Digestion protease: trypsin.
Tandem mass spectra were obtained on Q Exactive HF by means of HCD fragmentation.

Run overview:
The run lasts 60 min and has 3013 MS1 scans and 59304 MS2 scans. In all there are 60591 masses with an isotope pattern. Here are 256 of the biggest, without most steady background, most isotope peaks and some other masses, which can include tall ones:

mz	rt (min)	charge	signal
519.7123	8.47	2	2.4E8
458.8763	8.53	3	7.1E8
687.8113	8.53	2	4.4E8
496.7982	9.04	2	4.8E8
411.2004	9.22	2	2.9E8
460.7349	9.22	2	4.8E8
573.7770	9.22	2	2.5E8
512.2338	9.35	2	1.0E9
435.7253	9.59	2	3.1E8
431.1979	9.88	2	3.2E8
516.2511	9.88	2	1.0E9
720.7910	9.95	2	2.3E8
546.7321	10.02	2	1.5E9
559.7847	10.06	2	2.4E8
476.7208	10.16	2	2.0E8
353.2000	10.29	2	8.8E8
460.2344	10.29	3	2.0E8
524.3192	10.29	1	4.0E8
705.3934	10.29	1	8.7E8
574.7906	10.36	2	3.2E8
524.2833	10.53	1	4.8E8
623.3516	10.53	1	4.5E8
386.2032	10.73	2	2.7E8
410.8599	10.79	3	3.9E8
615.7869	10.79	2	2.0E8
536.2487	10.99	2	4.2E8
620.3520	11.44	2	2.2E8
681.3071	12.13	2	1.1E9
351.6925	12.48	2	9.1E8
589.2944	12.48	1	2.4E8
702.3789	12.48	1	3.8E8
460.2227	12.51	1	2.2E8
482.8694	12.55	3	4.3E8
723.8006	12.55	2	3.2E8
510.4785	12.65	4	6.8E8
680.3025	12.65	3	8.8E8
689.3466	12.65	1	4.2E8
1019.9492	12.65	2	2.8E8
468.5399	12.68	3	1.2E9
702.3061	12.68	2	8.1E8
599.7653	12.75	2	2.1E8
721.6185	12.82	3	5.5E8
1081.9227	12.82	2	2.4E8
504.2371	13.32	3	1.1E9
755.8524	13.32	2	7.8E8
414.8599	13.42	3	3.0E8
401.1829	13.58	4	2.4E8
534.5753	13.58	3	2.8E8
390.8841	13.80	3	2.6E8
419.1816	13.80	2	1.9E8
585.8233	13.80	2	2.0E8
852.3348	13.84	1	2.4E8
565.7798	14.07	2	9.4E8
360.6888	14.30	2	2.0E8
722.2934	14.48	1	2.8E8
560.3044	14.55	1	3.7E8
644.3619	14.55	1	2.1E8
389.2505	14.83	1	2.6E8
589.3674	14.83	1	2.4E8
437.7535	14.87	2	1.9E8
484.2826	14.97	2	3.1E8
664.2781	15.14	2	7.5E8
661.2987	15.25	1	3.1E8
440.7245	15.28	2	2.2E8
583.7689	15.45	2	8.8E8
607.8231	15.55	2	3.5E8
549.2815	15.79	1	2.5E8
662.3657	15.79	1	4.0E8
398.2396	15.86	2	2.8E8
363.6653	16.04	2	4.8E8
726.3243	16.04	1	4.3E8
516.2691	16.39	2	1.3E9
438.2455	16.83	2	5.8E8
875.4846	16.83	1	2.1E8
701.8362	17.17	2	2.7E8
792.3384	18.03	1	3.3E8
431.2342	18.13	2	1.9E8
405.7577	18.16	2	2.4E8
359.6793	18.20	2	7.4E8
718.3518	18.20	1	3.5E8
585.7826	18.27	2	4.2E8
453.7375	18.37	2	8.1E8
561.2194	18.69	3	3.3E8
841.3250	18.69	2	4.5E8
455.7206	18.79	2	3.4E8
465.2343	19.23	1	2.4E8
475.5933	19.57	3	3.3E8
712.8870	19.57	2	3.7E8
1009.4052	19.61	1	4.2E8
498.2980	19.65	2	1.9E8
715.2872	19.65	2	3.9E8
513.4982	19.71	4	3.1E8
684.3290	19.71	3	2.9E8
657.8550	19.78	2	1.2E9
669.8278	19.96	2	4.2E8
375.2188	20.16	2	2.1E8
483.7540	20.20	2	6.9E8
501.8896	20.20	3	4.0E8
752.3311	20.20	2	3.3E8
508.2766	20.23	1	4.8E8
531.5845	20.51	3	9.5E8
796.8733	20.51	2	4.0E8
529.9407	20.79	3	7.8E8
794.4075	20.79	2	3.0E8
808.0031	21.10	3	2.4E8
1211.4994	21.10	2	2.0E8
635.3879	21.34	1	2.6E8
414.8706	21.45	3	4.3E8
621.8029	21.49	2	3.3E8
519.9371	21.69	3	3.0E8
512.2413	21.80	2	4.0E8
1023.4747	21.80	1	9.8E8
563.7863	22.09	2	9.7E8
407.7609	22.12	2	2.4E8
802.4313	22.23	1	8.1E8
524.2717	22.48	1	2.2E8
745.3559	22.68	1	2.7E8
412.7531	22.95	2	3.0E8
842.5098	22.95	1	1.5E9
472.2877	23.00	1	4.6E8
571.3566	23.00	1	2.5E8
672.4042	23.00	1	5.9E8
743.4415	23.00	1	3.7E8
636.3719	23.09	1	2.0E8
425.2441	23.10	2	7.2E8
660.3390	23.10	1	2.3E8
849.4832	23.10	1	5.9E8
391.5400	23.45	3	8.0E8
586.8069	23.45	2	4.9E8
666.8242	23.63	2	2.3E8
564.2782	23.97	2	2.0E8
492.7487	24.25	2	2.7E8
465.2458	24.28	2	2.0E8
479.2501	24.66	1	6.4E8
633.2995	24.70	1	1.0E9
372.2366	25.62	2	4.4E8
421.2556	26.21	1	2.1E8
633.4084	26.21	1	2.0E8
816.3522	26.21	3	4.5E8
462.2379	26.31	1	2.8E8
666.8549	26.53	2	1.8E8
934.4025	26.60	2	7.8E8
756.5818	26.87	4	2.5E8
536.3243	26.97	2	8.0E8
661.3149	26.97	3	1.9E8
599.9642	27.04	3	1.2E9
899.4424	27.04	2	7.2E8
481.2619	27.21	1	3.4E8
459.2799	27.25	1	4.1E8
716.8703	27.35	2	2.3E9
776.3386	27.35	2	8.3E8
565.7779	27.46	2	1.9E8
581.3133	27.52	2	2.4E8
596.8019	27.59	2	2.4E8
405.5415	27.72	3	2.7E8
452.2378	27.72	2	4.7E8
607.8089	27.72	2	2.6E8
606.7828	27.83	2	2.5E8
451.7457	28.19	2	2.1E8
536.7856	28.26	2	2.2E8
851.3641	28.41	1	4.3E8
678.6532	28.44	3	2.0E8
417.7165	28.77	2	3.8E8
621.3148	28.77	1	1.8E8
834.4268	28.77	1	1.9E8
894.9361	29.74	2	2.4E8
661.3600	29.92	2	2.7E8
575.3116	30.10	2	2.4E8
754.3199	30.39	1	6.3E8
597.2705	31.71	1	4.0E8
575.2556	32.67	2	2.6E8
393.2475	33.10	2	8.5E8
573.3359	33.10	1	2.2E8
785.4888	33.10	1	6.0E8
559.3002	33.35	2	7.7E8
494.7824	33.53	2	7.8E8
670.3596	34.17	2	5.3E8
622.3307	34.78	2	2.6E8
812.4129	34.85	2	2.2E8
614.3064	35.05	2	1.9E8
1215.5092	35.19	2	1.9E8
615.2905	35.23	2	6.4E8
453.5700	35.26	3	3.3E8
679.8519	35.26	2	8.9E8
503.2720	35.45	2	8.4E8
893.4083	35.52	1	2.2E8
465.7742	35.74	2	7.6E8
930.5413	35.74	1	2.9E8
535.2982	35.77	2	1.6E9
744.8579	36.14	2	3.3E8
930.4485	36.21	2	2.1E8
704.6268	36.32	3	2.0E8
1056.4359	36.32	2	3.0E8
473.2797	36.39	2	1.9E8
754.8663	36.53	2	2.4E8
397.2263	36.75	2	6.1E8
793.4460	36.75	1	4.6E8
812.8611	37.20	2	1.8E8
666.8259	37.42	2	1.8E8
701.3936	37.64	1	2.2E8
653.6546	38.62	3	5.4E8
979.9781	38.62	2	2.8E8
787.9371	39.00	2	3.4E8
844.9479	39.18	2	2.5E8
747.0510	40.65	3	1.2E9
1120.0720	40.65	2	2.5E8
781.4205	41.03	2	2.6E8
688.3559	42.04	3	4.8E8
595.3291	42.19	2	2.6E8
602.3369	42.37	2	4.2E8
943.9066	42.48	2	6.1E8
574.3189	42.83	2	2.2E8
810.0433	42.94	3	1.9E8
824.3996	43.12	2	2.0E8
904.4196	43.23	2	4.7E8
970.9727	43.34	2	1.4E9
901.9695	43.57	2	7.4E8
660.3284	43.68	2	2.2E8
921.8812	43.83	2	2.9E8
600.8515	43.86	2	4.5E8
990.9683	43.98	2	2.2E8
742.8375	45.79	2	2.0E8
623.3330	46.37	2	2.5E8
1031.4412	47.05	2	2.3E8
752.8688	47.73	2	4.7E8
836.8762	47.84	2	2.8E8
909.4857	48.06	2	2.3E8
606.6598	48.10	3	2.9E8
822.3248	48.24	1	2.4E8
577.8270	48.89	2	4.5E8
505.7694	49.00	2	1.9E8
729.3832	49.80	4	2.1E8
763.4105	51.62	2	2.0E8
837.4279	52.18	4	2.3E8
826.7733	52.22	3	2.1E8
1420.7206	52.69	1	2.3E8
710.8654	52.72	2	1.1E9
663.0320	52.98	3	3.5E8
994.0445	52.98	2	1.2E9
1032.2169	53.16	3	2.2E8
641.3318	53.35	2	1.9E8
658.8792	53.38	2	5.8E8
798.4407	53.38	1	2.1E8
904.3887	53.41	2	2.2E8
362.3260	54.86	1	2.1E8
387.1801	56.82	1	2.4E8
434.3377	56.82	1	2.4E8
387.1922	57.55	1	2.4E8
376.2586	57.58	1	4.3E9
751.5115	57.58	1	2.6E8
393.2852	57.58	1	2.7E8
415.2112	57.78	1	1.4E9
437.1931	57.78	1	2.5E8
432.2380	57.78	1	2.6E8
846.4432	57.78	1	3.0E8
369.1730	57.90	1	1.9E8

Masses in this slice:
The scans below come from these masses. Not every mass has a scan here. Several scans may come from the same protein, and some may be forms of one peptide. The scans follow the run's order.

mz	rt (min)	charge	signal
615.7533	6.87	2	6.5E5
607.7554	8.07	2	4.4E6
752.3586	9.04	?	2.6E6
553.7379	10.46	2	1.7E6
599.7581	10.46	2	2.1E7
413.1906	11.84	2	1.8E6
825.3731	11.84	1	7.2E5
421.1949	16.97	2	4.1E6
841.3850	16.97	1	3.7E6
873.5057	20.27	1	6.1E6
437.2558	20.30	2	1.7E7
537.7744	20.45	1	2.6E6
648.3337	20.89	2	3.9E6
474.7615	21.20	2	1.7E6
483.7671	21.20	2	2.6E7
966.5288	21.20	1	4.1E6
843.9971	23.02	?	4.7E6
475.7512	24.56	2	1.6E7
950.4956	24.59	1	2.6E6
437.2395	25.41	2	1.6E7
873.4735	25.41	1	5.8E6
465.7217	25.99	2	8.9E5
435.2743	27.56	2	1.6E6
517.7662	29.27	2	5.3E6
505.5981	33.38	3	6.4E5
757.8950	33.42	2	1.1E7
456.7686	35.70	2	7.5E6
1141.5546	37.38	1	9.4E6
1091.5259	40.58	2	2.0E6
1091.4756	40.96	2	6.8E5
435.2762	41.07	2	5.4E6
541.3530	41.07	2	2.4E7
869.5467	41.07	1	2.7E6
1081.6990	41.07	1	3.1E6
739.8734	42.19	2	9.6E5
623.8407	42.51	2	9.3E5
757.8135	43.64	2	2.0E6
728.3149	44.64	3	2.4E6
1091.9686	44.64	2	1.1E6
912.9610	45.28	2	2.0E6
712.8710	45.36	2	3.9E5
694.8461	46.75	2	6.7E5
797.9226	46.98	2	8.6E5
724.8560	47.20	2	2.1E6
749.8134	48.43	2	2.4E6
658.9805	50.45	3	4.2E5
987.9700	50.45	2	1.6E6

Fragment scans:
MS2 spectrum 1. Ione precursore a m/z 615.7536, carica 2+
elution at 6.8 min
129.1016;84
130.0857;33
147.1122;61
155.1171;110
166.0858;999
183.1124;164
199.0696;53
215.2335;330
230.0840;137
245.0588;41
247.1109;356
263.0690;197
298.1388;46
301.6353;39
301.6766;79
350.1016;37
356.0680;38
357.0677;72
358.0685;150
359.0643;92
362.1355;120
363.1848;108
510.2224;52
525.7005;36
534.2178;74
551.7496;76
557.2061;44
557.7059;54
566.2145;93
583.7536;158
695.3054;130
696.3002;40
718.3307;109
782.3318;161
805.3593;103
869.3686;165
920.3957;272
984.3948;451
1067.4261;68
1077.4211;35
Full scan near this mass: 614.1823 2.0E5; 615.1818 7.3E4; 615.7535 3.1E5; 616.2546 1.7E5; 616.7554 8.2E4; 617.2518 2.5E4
Sequence: VM(ox)DSSGQM(ox)SEK (secure, 99%)
Assigned peaks:
| m/z | ion |
|---|---|
| 984.3948 | y9 |
| 247.1109 | b2 |
| 920.3957 | y9-CH4SO |
| 869.3686 | y8 |
| 183.1124 | b2-CH4SO |
| 782.3318 | y7 |
| 583.7536 | precursor-CH4SO^2 |
| 695.3054 | y6 |
| 362.1355 | b3 |
| 718.3307 | y7-CH4SO |
| 363.1848 | y3 |
| 566.2145 | y10^2 |
| 129.1016 | y1-H2O |
| 534.2178 | y10-CH4SO^2 |
| 1067.4261 | y10-CH4SO |
| 147.1122 | y1 |
| 557.7059 | y10-NH3^2 |
| 510.2224 | y4 |
| 298.1388 | b3-CH4SO |
| 557.2061 | y10-H2O^2 |
| 350.1016 | int M(ox)DS |
| 130.0857 | y1-NH3 |

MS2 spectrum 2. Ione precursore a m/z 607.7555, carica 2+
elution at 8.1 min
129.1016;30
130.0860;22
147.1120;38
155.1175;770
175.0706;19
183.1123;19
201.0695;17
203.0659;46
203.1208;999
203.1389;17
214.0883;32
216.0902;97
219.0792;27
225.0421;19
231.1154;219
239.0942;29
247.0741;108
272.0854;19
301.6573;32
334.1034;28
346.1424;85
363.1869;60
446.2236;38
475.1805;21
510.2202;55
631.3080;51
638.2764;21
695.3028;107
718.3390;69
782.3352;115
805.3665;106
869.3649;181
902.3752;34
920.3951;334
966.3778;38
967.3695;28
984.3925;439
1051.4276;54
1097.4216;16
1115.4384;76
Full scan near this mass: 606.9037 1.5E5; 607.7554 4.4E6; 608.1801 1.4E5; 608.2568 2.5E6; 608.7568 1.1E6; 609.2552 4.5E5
Relative to scan 1, this peptide measures about 16.00 Da lighter. Shared peaks include that scan's y1, y3, y4, y6, y7, y8 and y9. Shifted by that mass: that scan's b2 to 231.1154, b3 to 346.1424.
Sequence: VMDSSGQM(ox)SEK (secure, 99%)
Assigned peaks:
| m/z | ion |
|---|---|
| 203.1208 | a2 |
| 984.3925 | y9 |
| 920.3951 | y9-CH4SO |
| 231.1154 | b2 |
| 869.3649 | y8 |
| 782.3352 | y7 |
| 247.0741 | int MD |
| 695.3028 | y6 |
| 805.3665 | y8-CH4SO |
| 346.1424 | b3 |
| 1115.4384 | y10 |
| 718.3390 | y7-CH4SO |
| 363.1869 | y3 |
| 510.2202 | y4 |
| 1051.4276 | y10-CH4SO |
| 631.3080 | y6-CH4SO |
| 203.0659 | int DS |
| 446.2236 | y4-CH4SO |
| 147.1120 | y1 |
| 966.3778 | y9-H2O |
| 129.1016 | y1-H2O |
| 967.3695 | y9-NH3 |
| 334.1034 | int MDS |
| 219.0792 | int MD-CO |
| 130.0860 | y1-NH3 |
| 638.2764 | y5 |
| 175.0706 | int SS |
| 1097.4216 | y10-H2O |

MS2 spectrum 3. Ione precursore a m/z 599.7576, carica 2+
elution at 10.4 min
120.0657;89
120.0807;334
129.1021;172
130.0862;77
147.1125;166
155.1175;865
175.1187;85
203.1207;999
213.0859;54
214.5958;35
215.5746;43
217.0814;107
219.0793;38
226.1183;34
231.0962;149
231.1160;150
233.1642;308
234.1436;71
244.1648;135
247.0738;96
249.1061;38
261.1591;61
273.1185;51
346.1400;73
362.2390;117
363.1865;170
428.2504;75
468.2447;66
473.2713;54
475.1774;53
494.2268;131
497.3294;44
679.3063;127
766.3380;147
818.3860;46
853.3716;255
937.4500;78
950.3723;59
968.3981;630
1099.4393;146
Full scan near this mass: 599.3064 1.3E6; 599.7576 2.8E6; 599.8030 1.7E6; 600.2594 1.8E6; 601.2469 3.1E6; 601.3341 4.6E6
Against scan 2, this peptide measures about 16.00 Da lighter. The peaks in common include that scan's b2, b3, y1 and y3. Shifted by that mass: that scan's y4 to 494.2268, y6 to 679.3063, y7 to 766.3380, y8 to 853.3716, y9 to 968.3981.
Sequence: VMDSSGQMSEK (secure, 99%)
Assigned peaks:
| m/z | ion |
|---|---|
| 203.1207 | a2 |
| 968.3981 | y9 |
| 853.3716 | y8 |
| 129.1021 | y1-H2O |
| 363.1865 | y3 |
| 147.1125 | y1 |
| 231.1160 | b2 |
| 766.3380 | y7 |
| 1099.4393 | y10 |
| 494.2268 | y4 |
| 679.3063 | y6 |
| 217.0814 | int SE |
| 247.0738 | int MD |
| 130.0862 | y1-NH3 |
| 346.1400 | b3 |
| 273.1185 | int SGQ |
| 219.0793 | int MS |

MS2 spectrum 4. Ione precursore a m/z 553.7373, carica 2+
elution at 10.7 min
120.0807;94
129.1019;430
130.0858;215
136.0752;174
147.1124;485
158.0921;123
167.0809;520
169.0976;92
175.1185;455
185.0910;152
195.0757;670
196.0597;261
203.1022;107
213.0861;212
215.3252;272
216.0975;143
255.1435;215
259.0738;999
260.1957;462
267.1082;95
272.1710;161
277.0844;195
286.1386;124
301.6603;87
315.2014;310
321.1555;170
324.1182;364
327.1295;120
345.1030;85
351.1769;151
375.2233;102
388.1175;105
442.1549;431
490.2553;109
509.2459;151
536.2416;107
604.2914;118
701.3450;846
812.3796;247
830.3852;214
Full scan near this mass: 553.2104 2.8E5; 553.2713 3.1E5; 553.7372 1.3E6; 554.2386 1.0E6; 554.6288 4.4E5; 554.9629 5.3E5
Sequence: EM(ox)EPNDDIK (secure, 99%)
Assigned peaks:
| m/z | ion |
|---|---|
| 259.0738 | b2-H2O |
| 701.3450 | y6 |
| 147.1124 | y1 |
| 260.1957 | y2 |
| 442.1549 | int PNDD |
| 129.1019 | y1-H2O |
| 812.3796 | y7-H2O |
| 130.0858 | y1-NH3 |
| 830.3852 | y7 |
| 213.0861 | b2-CH4SO |
| 277.0844 | b2 |
| 351.1769 | y6^2 |
| 327.1295 | int PND |
| 604.2914 | y5 |
| 388.1175 | b3-H2O |
| 375.2233 | y3 |
| 345.1030 | int NDD |

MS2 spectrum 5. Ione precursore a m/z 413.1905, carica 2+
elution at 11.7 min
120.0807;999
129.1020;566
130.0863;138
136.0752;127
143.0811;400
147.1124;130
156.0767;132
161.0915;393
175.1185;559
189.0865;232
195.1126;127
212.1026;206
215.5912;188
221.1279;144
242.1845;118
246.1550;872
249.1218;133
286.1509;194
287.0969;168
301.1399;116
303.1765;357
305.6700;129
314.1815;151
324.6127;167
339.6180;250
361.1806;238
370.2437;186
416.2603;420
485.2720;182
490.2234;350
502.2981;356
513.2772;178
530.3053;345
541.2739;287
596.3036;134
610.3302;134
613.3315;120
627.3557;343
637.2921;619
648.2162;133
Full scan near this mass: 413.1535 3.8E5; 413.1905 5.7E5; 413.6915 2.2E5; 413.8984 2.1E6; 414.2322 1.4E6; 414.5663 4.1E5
Sequence: STFEDAR (secure, 98%)
Assigned peaks:
| m/z | ion |
|---|---|
| 120.0807 | immonium F |
| 246.1550 | y2 |
| 637.2921 | y5 |
| 175.1185 | y1 |
| 161.0915 | a2 |
| 490.2234 | y4 |
| 361.1806 | y3 |
| 189.0865 | b2 |

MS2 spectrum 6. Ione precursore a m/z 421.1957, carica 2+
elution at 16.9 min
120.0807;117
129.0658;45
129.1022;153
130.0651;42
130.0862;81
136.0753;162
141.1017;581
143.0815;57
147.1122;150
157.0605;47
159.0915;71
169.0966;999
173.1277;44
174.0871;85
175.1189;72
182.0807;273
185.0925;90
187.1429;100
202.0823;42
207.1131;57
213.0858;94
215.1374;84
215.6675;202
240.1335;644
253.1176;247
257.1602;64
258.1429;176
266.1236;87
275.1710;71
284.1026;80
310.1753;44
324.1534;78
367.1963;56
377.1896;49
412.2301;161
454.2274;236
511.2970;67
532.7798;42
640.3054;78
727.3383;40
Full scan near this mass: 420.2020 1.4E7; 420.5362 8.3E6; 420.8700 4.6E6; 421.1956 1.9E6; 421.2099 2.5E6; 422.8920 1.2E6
Sequence: NSWSGYK (secure, 99%)
Assigned peaks:
| m/z | ion |
|---|---|
| 454.2274 | y4 |
| 136.0753 | immonium Y |
| 129.1022 | y1-H2O |
| 147.1122 | y1 |
| 174.0871 | a2 |
| 130.0862 | y1-NH3 |
| 640.3054 | y5 |
| 159.0915 | immonium W |
| 367.1963 | y3 |
| 310.1753 | y2 |
| 202.0823 | b2 |
| 727.3383 | y6 |

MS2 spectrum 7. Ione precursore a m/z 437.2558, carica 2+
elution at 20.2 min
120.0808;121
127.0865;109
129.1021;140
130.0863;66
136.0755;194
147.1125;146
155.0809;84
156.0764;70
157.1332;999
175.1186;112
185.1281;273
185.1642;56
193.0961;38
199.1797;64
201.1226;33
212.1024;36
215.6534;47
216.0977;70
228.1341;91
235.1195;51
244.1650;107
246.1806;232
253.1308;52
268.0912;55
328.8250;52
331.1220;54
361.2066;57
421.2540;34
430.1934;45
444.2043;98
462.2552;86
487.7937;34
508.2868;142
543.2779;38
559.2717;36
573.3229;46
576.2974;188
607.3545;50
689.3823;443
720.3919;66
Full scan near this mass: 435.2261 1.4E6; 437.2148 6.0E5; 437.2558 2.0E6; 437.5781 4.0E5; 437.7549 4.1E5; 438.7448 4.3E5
Sequence: AILNTDVK (secure, 99%)
Assigned peaks:
| m/z | ion |
|---|---|
| 157.1332 | a2 |
| 689.3823 | y6 |
| 185.1281 | b2 |
| 246.1806 | y2 |
| 576.2974 | y5 |
| 147.1125 | y1 |
| 129.1021 | y1-H2O |
| 228.1341 | int LN |
| 462.2552 | y4 |
| 216.0977 | int NT |
| 130.0863 | y1-NH3 |
| 361.2066 | y3 |
| 331.1220 | int NTD |
| 430.1934 | int NTDV |
| 559.2717 | y5-NH3 |

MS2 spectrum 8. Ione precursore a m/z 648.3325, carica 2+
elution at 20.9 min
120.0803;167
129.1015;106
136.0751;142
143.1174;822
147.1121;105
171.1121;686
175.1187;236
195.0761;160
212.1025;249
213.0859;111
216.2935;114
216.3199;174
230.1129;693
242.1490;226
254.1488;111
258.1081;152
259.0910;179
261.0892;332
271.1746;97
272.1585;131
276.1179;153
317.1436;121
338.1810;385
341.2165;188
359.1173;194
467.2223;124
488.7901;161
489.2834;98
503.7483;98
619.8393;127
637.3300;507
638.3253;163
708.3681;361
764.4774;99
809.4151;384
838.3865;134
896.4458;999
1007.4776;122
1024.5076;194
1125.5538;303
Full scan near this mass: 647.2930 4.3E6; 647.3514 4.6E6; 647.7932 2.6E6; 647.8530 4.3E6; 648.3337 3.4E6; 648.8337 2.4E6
Sequence: AVTQSTAGLEYR (secure, 99%)
Assigned peaks:
| m/z | ion |
|---|---|
| 896.4458 | y8 |
| 143.1174 | a2 |
| 230.1129 | int TQ |
| 171.1121 | b2 |
| 637.3300 | y5 |
| 338.1810 | y2 |
| 809.4151 | y7 |
| 708.3681 | y6 |
| 1125.5538 | y10 |
| 212.1025 | int TQ-H2O |
| 175.1187 | y1 |
| 242.1490 | int AGL |
| 1024.5076 | y9 |
| 136.0751 | immonium Y |
| 272.1585 | b3 |
| 467.2223 | y3 |
| 1007.4776 | y9-NH3 |
| 317.1436 | int TQS |
| 254.1488 | b3-H2O |
| 503.7483 | y9-H2O^2 |

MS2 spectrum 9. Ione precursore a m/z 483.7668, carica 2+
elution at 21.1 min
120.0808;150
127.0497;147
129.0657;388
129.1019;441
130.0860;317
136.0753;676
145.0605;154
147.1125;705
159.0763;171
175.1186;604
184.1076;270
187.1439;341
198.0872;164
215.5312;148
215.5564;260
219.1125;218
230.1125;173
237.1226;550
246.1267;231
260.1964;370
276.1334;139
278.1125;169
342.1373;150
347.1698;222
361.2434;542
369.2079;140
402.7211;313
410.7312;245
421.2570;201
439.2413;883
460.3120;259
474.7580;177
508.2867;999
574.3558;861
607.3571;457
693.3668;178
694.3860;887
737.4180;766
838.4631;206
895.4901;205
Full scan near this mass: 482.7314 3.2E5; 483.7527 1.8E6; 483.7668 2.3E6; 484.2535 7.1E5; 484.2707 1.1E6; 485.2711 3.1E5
Sequence: AGTYNVTLK (secure, 99%)
Assigned peaks:
| m/z | ion |
|---|---|
| 439.2413 | y8-H2O^2 |
| 574.3558 | y5 |
| 737.4180 | y6 |
| 147.1125 | y1 |
| 136.0753 | immonium Y |
| 361.2434 | y3 |
| 129.1019 | y1-H2O |
| 129.0657 | b2 |
| 260.1964 | y2 |
| 130.0860 | y1-NH3 |
| 460.3120 | y4 |
| 410.7312 | y7-H2O^2 |
| 838.4631 | y7 |
| 895.4901 | y8 |
| 474.7580 | precursor-H2O^2 |
| 230.1125 | b3 |
| 159.0763 | int GT |
| 278.1125 | int YN |

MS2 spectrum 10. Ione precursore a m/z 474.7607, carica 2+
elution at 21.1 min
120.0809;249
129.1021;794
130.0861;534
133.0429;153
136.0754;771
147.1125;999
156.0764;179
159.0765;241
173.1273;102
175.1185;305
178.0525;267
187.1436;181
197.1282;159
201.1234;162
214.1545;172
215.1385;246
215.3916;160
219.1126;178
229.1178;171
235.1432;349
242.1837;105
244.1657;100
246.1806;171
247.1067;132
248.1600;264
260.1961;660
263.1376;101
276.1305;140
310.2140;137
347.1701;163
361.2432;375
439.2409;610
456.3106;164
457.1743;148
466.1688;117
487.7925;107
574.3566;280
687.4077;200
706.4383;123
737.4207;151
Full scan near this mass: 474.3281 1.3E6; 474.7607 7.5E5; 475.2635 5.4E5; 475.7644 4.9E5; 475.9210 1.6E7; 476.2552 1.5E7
Against scan 9, the neutral mass is about 18.01 Da lighter. Recurring here: that scan's y1, y2, y3, y5 and y6.
Sequence: AGT(-h2o)YNVTLK (probable, 85%); else another sequence or form (outside chance, 15%)
Assigned peaks:
| m/z | ion |
|---|---|
| 147.1125 | y1 |
| 129.1021 | y1-H2O |
| 136.0754 | immonium Y |
| 260.1961 | y2 |
| 439.2409 | y8^2 |
| 130.0861 | y1-NH3 |
| 361.2432 | y3 |
| 574.3566 | y5 |
| 215.1385 | int TL |
| 187.1436 | int TL-CO |
| 219.1126 | int T(-h2o)Y-CO |
| 201.1234 | int VT |
| 197.1282 | int TL-H2O |
| 737.4207 | y6 |
| 247.1067 | int T(-h2o)Y |
| 242.1837 | y2-H2O |
| 173.1273 | int VT-CO |

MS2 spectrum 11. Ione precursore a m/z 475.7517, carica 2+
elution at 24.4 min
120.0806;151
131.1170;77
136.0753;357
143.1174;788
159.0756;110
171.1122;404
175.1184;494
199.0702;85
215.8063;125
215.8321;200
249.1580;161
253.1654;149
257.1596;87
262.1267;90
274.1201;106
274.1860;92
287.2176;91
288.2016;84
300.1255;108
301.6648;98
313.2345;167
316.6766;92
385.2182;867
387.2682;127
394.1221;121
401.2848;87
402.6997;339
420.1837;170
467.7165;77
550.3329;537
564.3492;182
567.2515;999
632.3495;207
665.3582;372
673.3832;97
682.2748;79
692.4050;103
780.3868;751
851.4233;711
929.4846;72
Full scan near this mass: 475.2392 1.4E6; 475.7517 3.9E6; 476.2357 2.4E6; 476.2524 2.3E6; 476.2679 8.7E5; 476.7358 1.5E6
Sequence: VADDYLVR (secure, 99%)
Assigned peaks:
| m/z | ion |
|---|---|
| 143.1174 | a2 |
| 780.3868 | y6 |
| 851.4233 | y7 |
| 550.3329 | y4 |
| 175.1184 | y1 |
| 171.1122 | b2 |
| 665.3582 | y5 |
| 136.0753 | immonium Y |
| 387.2682 | y3 |
| 394.1221 | int DDY |
| 274.1860 | y2 |
| 257.1596 | y2-NH3 |

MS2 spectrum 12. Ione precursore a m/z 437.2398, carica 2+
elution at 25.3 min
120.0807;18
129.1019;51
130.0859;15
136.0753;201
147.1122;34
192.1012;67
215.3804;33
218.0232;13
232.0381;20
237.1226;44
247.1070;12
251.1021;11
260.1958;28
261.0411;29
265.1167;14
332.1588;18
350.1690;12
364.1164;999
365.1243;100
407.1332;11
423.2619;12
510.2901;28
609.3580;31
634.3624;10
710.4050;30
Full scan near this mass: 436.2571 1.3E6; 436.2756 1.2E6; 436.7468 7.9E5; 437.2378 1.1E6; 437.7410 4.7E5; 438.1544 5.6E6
Sequence: YTVSYLK (secure, 99%)
Assigned peaks:
| m/z | ion |
|---|---|
| 136.0753 | immonium Y |
| 129.1019 | y1-H2O |
| 237.1226 | a2 |
| 147.1122 | y1 |
| 609.3580 | y5 |
| 710.4050 | y6 |
| 260.1958 | y2 |
| 510.2901 | y4 |
| 332.1588 | int VSY-H2O |
| 130.0859 | y1-NH3 |
| 265.1167 | b2 |
| 423.2619 | y3 |
| 247.1070 | b2-H2O |
| 350.1690 | int VSY |

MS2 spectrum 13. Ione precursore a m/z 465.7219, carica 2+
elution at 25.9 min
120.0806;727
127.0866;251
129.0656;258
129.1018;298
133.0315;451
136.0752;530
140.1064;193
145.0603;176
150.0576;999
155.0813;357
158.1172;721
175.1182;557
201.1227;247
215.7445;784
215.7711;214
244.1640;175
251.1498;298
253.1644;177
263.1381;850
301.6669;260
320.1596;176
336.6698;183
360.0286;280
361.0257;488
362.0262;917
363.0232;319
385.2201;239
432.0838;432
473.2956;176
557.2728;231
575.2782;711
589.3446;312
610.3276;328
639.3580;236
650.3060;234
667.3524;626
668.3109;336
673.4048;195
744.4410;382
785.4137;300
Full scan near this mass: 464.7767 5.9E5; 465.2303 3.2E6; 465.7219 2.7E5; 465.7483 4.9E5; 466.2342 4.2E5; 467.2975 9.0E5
Sequence: GSGIHTDLM (uncertain, 40%); else another sequence or form (uncertain, 60%)
Assigned peaks:
| m/z | ion |
|---|---|
| 150.0576 | y1 |
| 263.1381 | y2 |
| 668.3109 | b7 |
| 145.0603 | b2 |

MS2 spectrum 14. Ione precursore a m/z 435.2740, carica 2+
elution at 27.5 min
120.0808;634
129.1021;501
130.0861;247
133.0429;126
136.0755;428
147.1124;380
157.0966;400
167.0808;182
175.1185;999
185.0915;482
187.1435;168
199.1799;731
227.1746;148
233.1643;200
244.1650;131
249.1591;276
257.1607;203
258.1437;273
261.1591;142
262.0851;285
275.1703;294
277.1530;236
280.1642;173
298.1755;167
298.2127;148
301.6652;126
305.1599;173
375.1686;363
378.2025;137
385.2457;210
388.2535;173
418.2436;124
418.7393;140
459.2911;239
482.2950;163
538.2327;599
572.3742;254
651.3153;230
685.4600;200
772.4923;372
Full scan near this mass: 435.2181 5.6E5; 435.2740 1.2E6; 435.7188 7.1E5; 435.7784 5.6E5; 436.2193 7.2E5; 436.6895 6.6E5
Sequence: PSILAIQK (probable, 90%)
Assigned peaks:
| m/z | ion |
|---|---|
| 129.1021 | y1-H2O |
| 185.0915 | b2 |
| 157.0966 | a2 |
| 147.1124 | y1 |
| 772.4923 | y7 |
| 275.1703 | y2 |
| 258.1437 | y2-NH3 |
| 572.3742 | y5 |
| 130.0861 | y1-NH3 |
| 459.2911 | y4 |
| 385.2457 | int SILA |
| 257.1607 | y2-H2O |
| 685.4600 | y6 |
| 167.0808 | b2-H2O |
| 388.2535 | y3 |
| 280.1642 | b3-H2O |
| 298.1755 | b3 |
| 482.2950 | b5 |
| 298.2127 | int ILA |

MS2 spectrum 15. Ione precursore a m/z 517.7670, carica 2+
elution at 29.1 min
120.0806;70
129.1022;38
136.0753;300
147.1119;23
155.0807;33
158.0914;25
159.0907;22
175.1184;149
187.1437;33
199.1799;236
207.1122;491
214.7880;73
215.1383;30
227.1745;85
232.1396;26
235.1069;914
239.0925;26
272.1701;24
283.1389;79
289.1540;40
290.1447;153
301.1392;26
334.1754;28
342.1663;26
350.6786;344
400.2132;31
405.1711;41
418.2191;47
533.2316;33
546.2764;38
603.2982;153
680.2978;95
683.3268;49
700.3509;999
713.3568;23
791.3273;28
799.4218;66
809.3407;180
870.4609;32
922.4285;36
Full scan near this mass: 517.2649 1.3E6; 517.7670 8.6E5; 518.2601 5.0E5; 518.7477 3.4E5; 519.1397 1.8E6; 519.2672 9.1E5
Sequence: YAVPGQWGR isolated at M+1 (secure, 99%)
Assigned peaks:
| m/z | ion |
|---|---|
| 700.3509 | y6 |
| 235.1069 | b2 |
| 207.1122 | a2 |
| 350.6786 | y6^2 |
| 136.0753 | immonium Y |
| 603.2982 | y5 |
| 175.1184 | y1 |
| 283.1389 | int PGQ |
| 799.4218 | y7 |
| 683.3268 | y6-NH3 |
| 418.2191 | y3 |
| 546.2764 | y4 |
| 155.0807 | int PG |
| 870.4609 | y8 |
| 400.2132 | y7^2 |
| 334.1754 | b3 |
| 232.1396 | y2 |
| 342.1663 | y6-NH3^2 |
| 158.0914 | y1-NH3 |
| 159.0907 | immonium W |

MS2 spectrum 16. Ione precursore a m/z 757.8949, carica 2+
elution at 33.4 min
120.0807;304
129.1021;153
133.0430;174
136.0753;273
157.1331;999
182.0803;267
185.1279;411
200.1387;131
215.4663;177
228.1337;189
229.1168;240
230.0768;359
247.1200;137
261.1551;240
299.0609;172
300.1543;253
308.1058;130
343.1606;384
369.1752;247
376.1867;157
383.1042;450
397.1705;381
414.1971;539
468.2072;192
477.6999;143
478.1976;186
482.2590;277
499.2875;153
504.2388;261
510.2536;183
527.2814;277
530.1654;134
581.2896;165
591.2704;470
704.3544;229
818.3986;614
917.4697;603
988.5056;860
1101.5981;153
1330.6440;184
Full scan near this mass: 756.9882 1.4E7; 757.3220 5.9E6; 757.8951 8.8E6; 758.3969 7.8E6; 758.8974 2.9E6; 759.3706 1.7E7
Sequence: AIDNLAVNLSNENK (secure, 99%)
Assigned peaks:
| m/z | ion |
|---|---|
| 157.1331 | a2 |
| 988.5056 | y9 |
| 818.3986 | y7 |
| 917.4697 | y8 |
| 414.1971 | b4 |
| 591.2704 | y5 |
| 185.1279 | b2 |
| 343.1606 | int IDN |
| 397.1705 | b4-NH3 |
| 230.0768 | int DN |
| 527.2814 | b5 |
| 504.2388 | y4 |
| 300.1543 | b3 |
| 261.1551 | y2 |
| 229.1168 | int ID |
| 704.3544 | y6 |
| 228.1337 | int NL |
| 1330.6440 | y12 |
| 510.2536 | b5-NH3 |
| 581.2896 | b6-NH3 |
| 499.2875 | a5 |
| 129.1021 | y1-H2O |
| 200.1387 | int NL-CO |

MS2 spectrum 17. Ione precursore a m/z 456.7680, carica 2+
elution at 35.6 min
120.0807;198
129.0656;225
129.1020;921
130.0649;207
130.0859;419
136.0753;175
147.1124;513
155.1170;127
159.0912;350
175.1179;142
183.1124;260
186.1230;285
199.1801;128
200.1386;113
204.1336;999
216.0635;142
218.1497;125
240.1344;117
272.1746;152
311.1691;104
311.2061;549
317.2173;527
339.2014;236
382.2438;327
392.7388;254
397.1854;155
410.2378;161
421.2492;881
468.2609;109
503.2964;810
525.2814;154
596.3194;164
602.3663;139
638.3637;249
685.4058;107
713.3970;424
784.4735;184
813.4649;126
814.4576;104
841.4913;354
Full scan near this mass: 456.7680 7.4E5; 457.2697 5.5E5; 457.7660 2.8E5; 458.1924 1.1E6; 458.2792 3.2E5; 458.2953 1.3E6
Sequence: LPQWAIGK (favoured, 75%); else another sequence or form (outside chance, 25%)
Assigned peaks:
| m/z | ion |
|---|---|
| 204.1336 | y2 |
| 129.1020 | y1-H2O |
| 311.2061 | a3 |
| 317.2173 | y3 |
| 147.1124 | y1 |
| 130.0859 | y1-NH3 |
| 159.0912 | immonium W |
| 186.1230 | y2-H2O |
| 339.2014 | b3 |
| 596.3194 | b5 |
| 525.2814 | b4 |

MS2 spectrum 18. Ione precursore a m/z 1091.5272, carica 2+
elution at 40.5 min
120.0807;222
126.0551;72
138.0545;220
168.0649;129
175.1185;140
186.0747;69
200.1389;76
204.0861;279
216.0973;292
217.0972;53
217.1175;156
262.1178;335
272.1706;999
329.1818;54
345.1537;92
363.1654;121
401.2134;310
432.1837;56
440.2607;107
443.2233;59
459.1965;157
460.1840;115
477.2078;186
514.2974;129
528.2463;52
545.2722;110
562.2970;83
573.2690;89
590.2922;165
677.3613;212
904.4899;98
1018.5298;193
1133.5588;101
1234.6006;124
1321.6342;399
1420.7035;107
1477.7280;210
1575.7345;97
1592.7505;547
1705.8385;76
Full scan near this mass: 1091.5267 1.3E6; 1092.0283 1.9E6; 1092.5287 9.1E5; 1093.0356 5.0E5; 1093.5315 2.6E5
Sequence: FNTNIN(deam)GVSTDNGGLYIEPR (secure, 99%)
Assigned peaks:
| m/z | ion |
|---|---|
| 272.1706 | y2 |
| 1592.7505 | y15 |
| 1321.6342 | y12 |
| 262.1178 | b2 |
| 401.2134 | y3 |
| 216.0973 | int NT |
| 120.0807 | immonium F |
| 677.3613 | y5 |
| 1477.7280 | y14 |
| 1018.5298 | y9 |
| 477.2078 | b4 |
| 590.2922 | b5 |
| 459.1965 | b4-H2O |
| 175.1185 | y1 |
| 514.2974 | y4 |
| 1234.6006 | y11 |
| 363.1654 | b3 |
| 460.1840 | b4-NH3 |
| 1420.7035 | y13 |
| 1133.5588 | y10 |
| 904.4899 | y8 |
| 1575.7345 | y15-NH3 |
| 345.1537 | b3-H2O |
| 573.2690 | b5-NH3 |
| 562.2970 | a5 |
| 1705.8385 | y16 |
| 443.2233 | int NTNI |
| 329.1818 | int TNI |

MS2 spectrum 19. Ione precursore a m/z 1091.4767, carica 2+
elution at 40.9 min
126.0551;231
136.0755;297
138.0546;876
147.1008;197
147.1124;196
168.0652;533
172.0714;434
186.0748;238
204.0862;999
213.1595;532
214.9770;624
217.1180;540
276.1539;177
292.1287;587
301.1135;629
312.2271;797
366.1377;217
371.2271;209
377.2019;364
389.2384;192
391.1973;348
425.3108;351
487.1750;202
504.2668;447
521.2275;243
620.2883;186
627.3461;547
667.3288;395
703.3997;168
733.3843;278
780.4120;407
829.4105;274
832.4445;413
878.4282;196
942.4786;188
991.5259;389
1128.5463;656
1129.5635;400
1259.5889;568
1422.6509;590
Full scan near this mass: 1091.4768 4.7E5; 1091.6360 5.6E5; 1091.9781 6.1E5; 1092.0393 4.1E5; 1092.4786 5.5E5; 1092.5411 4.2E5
Sequence: NGEADC(cam)LYMGEISDHLTEK (secure, 99%)
Assigned peaks:
| m/z | ion |
|---|---|
| 1128.5463 | y10 |
| 301.1135 | b3 |
| 1422.6509 | y12 |
| 1259.5889 | y11 |
| 627.3461 | y5 |
| 172.0714 | b2 |
| 377.2019 | y3 |
| 136.0755 | immonium Y |
| 829.4105 | y7 |
| 487.1750 | b5 |
| 147.1124 | y1 |
| 942.4786 | y8 |
| 276.1539 | y2 |

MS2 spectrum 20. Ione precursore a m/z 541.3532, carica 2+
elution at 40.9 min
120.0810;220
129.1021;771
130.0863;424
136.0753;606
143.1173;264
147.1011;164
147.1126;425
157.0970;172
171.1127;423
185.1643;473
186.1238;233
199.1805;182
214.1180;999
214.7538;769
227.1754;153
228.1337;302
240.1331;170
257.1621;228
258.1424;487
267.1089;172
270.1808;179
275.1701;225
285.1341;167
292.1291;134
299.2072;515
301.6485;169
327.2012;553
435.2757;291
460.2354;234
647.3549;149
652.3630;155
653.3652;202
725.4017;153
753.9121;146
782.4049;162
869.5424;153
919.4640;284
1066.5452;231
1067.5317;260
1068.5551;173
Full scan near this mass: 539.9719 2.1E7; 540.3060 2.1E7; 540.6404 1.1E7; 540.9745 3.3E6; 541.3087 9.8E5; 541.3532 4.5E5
Sequence: VIPSILAIQK (probable, 90%)
Assigned peaks:
| m/z | ion |
|---|---|
| 129.1021 | y1-H2O |
| 258.1424 | y2-NH3 |
| 185.1643 | a2 |
| 147.1126 | y1 |
| 130.0863 | y1-NH3 |
| 435.2757 | y8^2 |
| 257.1621 | y2-H2O |
| 275.1701 | y2 |
| 869.5424 | y8 |

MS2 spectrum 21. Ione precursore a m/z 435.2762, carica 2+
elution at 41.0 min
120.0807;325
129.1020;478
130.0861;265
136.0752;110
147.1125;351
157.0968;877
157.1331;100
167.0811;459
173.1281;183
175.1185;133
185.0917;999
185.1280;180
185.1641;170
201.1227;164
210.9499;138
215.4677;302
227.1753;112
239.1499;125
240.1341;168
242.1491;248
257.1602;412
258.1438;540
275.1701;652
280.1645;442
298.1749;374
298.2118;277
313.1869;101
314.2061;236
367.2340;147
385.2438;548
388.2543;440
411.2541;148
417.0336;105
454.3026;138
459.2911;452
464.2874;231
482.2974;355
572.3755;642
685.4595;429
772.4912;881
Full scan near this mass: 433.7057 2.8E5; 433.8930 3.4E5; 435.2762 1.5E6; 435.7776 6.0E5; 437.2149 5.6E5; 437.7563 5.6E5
Same precursor as scan 14, but 13 min later. Shared peaks include scan 14's b5, y1, y2, y3, y4, y5, y6 and y7.
Sequence: PSILAIQK (secure, 99%)
Assigned peaks:
| m/z | ion |
|---|---|
| 185.0917 | b2 |
| 772.4912 | y7 |
| 157.0968 | a2 |
| 275.1701 | y2 |
| 572.3755 | y5 |
| 385.2438 | int SILA |
| 258.1438 | y2-NH3 |
| 129.1020 | y1-H2O |
| 167.0811 | b2-H2O |
| 459.2911 | y4 |
| 280.1645 | b3-H2O |
| 388.2543 | y3 |
| 685.4595 | y6 |
| 257.1602 | y2-H2O |
| 298.1749 | b3 |
| 482.2974 | b5 |
| 147.1125 | y1 |
| 298.2118 | int ILA |
| 130.0861 | y1-NH3 |
| 242.1491 | int IQ |
| 314.2061 | int SIL |
| 464.2874 | b5-H2O |
| 173.1281 | int SI-CO |
| 185.1280 | int LA |
| 201.1227 | int SI |
| 454.3026 | a5 |
| 227.1753 | int IL |
| 313.1869 | int AIQ |
| 157.1331 | int LA-CO |

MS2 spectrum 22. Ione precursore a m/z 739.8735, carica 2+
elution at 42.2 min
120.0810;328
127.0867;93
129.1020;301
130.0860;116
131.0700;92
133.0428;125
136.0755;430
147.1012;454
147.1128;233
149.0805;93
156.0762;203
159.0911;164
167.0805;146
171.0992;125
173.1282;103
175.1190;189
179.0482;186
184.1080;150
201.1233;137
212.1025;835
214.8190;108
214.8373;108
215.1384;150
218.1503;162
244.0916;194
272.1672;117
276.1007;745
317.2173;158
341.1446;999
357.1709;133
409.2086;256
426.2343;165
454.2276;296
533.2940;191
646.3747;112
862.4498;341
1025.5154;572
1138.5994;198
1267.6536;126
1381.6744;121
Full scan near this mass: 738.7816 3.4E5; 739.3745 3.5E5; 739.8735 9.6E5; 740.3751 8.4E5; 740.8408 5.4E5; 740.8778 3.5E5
Sequence: PNEIYSEISEVAK (secure, 99%)
Assigned peaks:
| m/z | ion |
|---|---|
| 341.1446 | b3 |
| 212.1025 | b2 |
| 1025.5154 | y9 |
| 136.0755 | immonium Y |
| 862.4498 | y8 |
| 129.1020 | y1-H2O |
| 454.2276 | b4 |
| 147.1128 | y1 |
| 1138.5994 | y10 |
| 244.0916 | int NE |
| 533.2940 | y5 |
| 426.2343 | a4 |
| 218.1503 | y2 |
| 317.2173 | y3 |
| 184.1080 | a2 |
| 201.1233 | y2-NH3 |
| 1267.6536 | y11 |
| 1381.6744 | y12 |
| 130.0860 | y1-NH3 |
| 646.3747 | y6 |

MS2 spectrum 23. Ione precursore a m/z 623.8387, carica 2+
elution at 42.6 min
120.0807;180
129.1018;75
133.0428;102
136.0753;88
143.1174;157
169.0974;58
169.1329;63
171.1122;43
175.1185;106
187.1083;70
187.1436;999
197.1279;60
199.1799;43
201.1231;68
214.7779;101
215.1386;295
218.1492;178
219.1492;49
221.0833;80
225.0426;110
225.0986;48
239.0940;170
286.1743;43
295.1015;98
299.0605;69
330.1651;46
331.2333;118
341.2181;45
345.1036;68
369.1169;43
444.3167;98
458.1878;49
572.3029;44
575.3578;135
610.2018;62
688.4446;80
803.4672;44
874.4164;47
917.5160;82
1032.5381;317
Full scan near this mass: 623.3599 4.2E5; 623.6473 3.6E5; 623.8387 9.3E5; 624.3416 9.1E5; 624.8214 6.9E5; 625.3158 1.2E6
Sequence: DINMDLTLALK (uncertain, 60%); else another sequence or form (uncertain, 40%)
Assigned peaks:
| m/z | ion |
|---|---|
| 331.2333 | y3 |
| 444.3167 | y4 |
| 129.1018 | y1-H2O |
| 201.1231 | a2 |

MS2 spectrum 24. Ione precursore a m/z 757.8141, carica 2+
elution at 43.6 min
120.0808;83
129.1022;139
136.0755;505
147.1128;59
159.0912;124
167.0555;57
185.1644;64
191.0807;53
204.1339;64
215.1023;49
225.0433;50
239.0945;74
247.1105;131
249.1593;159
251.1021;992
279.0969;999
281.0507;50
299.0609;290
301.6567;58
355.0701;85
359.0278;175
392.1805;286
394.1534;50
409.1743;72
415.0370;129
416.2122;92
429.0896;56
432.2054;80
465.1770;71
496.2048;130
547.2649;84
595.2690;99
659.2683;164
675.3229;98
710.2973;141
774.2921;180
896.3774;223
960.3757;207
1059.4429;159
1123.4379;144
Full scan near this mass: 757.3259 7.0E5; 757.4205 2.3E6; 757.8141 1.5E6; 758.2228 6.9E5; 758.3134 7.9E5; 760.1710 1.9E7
Sequence: DYLYWDYSM(ox)DK (secure, 99%)
Assigned peaks:
| m/z | ion |
|---|---|
| 279.0969 | b2 |
| 251.1021 | a2 |
| 136.0755 | immonium Y |
| 392.1805 | b3 |
| 896.3774 | y7-CH4SO |
| 960.3757 | y7 |
| 774.2921 | y6 |
| 659.2683 | y5 |
| 1059.4429 | y8-CH4SO |
| 1123.4379 | y8 |
| 710.2973 | y6-CH4SO |
| 129.1022 | y1-H2O |
| 496.2048 | y4 |
| 159.0912 | immonium W |
| 595.2690 | y5-CH4SO |
| 432.2054 | y4-CH4SO |
| 409.1743 | y3 |
| 465.1770 | int YWD |
| 147.1128 | y1 |

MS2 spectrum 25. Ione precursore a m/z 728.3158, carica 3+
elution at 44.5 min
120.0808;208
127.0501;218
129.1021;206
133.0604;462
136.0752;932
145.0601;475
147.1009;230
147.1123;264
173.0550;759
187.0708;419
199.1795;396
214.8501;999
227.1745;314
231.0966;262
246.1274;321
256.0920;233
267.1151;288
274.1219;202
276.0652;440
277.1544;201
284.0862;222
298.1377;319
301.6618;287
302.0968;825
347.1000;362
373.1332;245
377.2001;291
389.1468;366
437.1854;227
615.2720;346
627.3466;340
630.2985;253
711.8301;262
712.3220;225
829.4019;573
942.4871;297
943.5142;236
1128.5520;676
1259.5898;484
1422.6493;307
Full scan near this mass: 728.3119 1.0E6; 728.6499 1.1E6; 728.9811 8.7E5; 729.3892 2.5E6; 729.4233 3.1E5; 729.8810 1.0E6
Relative to scan 19, the neutral mass is about 0.99 Da heavier. Shared peaks include that scan's y1, y3, y5, y7, y8, y10, y11 and y12. Shifted by that mass: that scan's b2 to 173.0550, b3 to 302.0968.
Sequence: N(deam)GEADC(cam)LYMGEISDHLTEK (secure, 98%)
Assigned peaks:
| m/z | ion |
|---|---|
| 136.0752 | immonium Y |
| 302.0968 | b3 |
| 173.0550 | b2 |
| 1128.5520 | y10 |
| 829.4019 | y7 |
| 1259.5898 | y11 |
| 145.0601 | a2 |
| 276.0652 | int DC(cam) |
| 187.0708 | int GE |
| 389.1468 | int DC(cam)L |
| 347.1000 | int ADC(cam) |
| 627.3466 | y5 |
| 246.1274 | int C(cam)L-CO |
| 1422.6493 | y12 |
| 942.4871 | y8 |
| 377.2001 | y3 |
| 147.1123 | y1 |
| 231.0966 | int TE |
| 711.8301 | y12^2 |
| 630.2985 | y11^2 |
| 373.1332 | b4 |
| 437.1854 | int C(cam)LY |
| 284.0862 | b3-H2O |
| 129.1021 | y1-H2O |
| 274.1219 | int C(cam)L |
| 277.1544 | int LY |

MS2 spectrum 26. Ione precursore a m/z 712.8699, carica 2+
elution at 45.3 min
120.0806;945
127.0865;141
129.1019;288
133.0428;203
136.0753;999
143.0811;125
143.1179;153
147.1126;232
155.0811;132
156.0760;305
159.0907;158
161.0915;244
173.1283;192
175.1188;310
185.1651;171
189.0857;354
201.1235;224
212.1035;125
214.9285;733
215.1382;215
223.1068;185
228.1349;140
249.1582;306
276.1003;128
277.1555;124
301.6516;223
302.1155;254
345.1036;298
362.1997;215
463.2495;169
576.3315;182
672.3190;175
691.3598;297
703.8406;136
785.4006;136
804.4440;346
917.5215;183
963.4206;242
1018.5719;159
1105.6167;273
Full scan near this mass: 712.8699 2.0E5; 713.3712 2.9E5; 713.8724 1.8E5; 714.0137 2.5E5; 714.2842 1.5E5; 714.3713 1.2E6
Sequence: TSMSTLLDLTSQK (secure, 99%)
Assigned peaks:
| m/z | ion |
|---|---|
| 189.0857 | b2 |
| 804.4440 | y7 |
| 691.3598 | y6 |
| 129.1019 | y1-H2O |
| 1105.6167 | y10 |
| 302.1155 | b3-H2O |
| 161.0915 | a2 |
| 147.1126 | y1 |
| 362.1997 | y3 |
| 917.5215 | y8 |
| 576.3315 | y5 |
| 463.2495 | y4 |
| 1018.5719 | y9 |

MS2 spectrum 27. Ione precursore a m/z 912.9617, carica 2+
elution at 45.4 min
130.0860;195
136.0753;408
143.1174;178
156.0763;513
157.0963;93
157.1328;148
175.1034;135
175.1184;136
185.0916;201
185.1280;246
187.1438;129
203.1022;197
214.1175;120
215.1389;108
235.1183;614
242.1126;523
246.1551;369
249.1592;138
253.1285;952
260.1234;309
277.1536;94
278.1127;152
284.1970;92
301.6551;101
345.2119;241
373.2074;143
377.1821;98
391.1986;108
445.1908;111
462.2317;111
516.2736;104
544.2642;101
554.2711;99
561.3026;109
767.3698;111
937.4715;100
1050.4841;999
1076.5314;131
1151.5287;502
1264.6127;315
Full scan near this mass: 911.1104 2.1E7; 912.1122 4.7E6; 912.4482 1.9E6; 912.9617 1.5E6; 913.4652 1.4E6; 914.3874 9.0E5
Sequence: ALVNYLTPQSTFEDAR (probable, 90%)
Assigned peaks:
| m/z | ion |
|---|---|
| 1050.4841 | y9 |
| 1151.5287 | y10 |
| 136.0753 | immonium Y |
| 246.1551 | y2 |
| 1264.6127 | y11 |
| 185.1280 | b2 |
| 157.1328 | a2 |
| 175.1184 | y1 |
| 561.3026 | b5 |
| 391.1986 | int NYL |
| 377.1821 | int VNY |
| 284.1970 | b3 |

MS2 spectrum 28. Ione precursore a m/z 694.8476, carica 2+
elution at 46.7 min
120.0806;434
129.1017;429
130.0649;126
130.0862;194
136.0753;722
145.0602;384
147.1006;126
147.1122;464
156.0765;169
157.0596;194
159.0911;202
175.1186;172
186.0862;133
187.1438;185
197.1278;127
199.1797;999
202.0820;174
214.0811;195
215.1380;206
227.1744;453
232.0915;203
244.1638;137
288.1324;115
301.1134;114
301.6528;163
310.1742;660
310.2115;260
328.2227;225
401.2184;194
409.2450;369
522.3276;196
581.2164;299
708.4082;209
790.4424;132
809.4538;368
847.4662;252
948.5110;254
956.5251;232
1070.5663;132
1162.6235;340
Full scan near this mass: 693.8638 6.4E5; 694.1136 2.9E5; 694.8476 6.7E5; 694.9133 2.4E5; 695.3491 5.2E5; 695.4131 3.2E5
Sequence: SGSSNFTWLVYK (secure, 99%)
Assigned peaks:
| m/z | ion |
|---|---|
| 136.0753 | immonium Y |
| 310.1742 | y2 |
| 147.1122 | y1 |
| 120.0806 | immonium F |
| 129.1017 | y1-H2O |
| 145.0602 | b2 |
| 409.2450 | y3 |
| 809.4538 | y6 |
| 956.5251 | y7 |
| 708.4082 | y5 |
| 232.0915 | b3 |
| 159.0911 | immonium W |
| 522.3276 | y4 |
| 214.0811 | b3-H2O |
| 130.0862 | y1-NH3 |
| 401.2184 | int TWL |
| 202.0820 | int SN |
| 1070.5663 | y8 |
| 288.1324 | int TW |
| 301.1134 | b4-H2O |

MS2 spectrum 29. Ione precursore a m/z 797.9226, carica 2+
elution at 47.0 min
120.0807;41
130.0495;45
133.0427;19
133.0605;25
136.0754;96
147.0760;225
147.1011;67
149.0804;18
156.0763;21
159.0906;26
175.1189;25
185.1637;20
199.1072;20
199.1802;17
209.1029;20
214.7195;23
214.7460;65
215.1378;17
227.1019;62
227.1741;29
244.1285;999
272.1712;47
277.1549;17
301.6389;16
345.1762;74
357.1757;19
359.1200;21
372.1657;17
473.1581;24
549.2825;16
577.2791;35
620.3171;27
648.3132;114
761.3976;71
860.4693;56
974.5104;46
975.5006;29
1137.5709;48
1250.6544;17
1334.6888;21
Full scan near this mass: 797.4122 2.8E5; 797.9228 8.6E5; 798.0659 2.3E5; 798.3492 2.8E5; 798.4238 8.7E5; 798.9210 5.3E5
Sequence: IYYHALVNYLTPQ (probable, 90%)
Assigned peaks:
| m/z | ion |
|---|---|
| 244.1285 | y2 |
| 147.0760 | y1 |
| 648.3132 | b5 |
| 136.0754 | immonium Y |
| 345.1762 | y3 |
| 761.3976 | b6 |
| 227.1019 | y2-NH3 |
| 860.4693 | b7 |
| 1137.5709 | b9 |
| 974.5104 | b8 |
| 130.0495 | y1-NH3 |
| 577.2791 | b4 |
| 620.3171 | a5 |
| 199.1072 | int TP |
| 209.1029 | int HA |
| 1250.6544 | b10 |
| 215.1378 | int LT |
| 277.1549 | b2 |
| 372.1657 | int YHA |
| 549.2825 | a4 |

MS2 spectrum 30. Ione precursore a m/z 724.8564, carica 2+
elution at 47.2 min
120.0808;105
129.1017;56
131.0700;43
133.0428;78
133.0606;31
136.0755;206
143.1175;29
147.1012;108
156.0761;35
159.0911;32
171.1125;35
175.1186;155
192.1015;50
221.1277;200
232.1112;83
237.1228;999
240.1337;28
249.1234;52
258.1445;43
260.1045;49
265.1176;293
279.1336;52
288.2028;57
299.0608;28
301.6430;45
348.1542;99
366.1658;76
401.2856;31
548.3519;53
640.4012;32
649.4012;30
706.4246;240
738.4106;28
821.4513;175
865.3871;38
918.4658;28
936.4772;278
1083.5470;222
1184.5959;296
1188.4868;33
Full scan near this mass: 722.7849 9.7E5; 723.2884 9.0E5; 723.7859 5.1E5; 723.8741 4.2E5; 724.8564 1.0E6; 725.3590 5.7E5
Sequence: TYTFDN(deam)GTFIIR (secure, 99%)
Assigned peaks:
| m/z | ion |
|---|---|
| 237.1228 | a2 |
| 1184.5959 | y10 |
| 265.1176 | b2 |
| 936.4772 | y8 |
| 706.4246 | y6 |
| 1083.5470 | y9 |
| 136.0755 | immonium Y |
| 221.1277 | int TF-CO |
| 821.4513 | y7 |
| 175.1186 | y1 |
| 120.0808 | immonium F |
| 348.1542 | b3-H2O |
| 366.1658 | b3 |
| 288.2028 | y2 |
| 548.3519 | y4 |
| 249.1234 | int TF |
| 401.2856 | y3 |
| 649.4012 | y5 |
| 918.4658 | y8-H2O |

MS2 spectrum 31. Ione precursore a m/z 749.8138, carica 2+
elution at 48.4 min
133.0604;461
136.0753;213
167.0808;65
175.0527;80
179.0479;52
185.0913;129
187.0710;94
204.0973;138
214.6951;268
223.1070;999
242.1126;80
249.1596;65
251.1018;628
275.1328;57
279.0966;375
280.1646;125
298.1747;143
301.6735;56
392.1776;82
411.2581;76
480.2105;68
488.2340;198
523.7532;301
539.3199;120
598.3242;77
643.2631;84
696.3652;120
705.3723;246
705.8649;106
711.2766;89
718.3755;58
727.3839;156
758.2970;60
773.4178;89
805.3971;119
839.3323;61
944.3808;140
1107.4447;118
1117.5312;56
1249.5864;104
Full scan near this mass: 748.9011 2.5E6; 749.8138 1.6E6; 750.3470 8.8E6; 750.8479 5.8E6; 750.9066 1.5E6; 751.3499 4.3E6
Compared with scan 24, this peptide measures about 16.00 Da lighter. Recurring here: scan 24's b2 and b3. Shifted by that mass: scan 24's y4 to 480.2105, y5 to 643.2631, y6 to 758.2970, y7 to 944.3808, y8 to 1107.4447.
Sequence: DYLYWDYSMDK (secure, 99%)
Assigned peaks:
| m/z | ion |
|---|---|
| 251.1018 | a2 |
| 279.0966 | b2 |
| 136.0753 | immonium Y |
| 944.3808 | y7 |
| 1107.4447 | y8 |
| 643.2631 | y5 |
| 392.1776 | b3 |
| 480.2105 | y4 |
| 758.2970 | y6 |

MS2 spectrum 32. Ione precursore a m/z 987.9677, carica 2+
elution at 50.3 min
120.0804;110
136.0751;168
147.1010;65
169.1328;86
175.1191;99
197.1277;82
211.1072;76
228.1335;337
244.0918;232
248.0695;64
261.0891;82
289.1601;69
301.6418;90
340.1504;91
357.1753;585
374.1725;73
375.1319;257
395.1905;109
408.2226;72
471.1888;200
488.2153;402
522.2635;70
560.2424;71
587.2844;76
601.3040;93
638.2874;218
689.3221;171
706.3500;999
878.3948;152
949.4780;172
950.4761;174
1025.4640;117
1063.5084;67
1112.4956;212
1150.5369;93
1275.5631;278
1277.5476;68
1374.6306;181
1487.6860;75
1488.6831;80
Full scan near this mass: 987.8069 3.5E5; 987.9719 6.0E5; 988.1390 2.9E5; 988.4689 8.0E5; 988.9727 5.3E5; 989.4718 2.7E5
Sequence: LNEMIVYSFGDPSNNFK (secure, 99%)
Assigned peaks:
| m/z | ion |
|---|---|
| 706.3500 | y6 |
| 357.1753 | b3 |
| 488.2153 | b4 |
| 228.1335 | b2 |
| 1275.5631 | y11 |
| 375.1319 | int NEM |
| 244.0918 | int NE |
| 638.2874 | y11^2 |
| 1112.4956 | y10 |
| 471.1888 | b4-NH3 |
| 1374.6306 | y12 |
| 689.3221 | y6-NH3 |
| 136.0751 | immonium Y |
| 878.3948 | y8 |
| 1025.4640 | y9 |
| 120.0804 | immonium F |
| 601.3040 | b5 |
| 340.1504 | b3-NH3 |
| 261.0891 | int EM |
| 211.1072 | b2-NH3 |
| 374.1725 | int EMI |
| 408.2226 | y3 |
| 560.2424 | int PSNNF |
| 522.2635 | y4 |

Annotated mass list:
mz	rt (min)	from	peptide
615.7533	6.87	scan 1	VM(ox)DSSGQM(ox)SEK
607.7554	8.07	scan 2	VMDSSGQM(ox)SEK
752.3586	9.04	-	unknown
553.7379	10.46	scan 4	EM(ox)EPNDDIK
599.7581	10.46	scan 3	VMDSSGQMSEK
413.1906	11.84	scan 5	STFEDAR
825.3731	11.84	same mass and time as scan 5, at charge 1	STFEDAR
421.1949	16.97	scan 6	NSWSGYK
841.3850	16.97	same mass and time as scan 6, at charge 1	NSWSGYK
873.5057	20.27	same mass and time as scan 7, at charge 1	AILNTDVK
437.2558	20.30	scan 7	AILNTDVK
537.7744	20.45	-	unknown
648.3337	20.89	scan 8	AVTQSTAGLEYR
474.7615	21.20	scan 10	AGT(-h2o)YNVTLK
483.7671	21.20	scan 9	AGTYNVTLK
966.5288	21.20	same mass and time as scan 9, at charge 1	AGTYNVTLK
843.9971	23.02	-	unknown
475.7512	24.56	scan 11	VADDYLVR
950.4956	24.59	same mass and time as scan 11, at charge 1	VADDYLVR
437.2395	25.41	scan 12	YTVSYLK
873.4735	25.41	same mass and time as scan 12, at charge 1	YTVSYLK
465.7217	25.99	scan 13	GSGIHTDLM (only a guess)
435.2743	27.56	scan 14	PSILAIQK
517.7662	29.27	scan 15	YAVPGQWGR isolated at M+1
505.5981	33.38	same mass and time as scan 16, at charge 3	AIDNLAVNLSNENK
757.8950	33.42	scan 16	AIDNLAVNLSNENK
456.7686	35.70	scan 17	LPQWAIGK (uncertain)
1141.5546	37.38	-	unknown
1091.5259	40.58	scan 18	FNTNIN(deam)GVSTDNGGLYIEPR
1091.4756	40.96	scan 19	NGEADC(cam)LYMGEISDHLTEK
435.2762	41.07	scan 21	PSILAIQK
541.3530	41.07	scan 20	VIPSILAIQK
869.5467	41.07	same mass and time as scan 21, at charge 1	PSILAIQK
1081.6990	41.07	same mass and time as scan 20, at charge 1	VIPSILAIQK
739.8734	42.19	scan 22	PNEIYSEISEVAK
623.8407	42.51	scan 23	DINMDLTLALK (uncertain)
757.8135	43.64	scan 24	DYLYWDYSM(ox)DK
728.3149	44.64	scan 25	N(deam)GEADC(cam)LYMGEISDHLTEK
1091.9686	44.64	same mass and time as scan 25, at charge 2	N(deam)GEADC(cam)LYMGEISDHLTEK
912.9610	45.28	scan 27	ALVNYLTPQSTFEDAR
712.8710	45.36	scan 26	TSMSTLLDLTSQK
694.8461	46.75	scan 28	SGSSNFTWLVYK
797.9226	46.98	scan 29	IYYHALVNYLTPQ
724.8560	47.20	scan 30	TYTFDN(deam)GTFIIR
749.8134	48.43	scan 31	DYLYWDYSMDK
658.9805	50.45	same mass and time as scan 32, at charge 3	LNEMIVYSFGDPSNNFK
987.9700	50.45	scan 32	LNEMIVYSFGDPSNNFK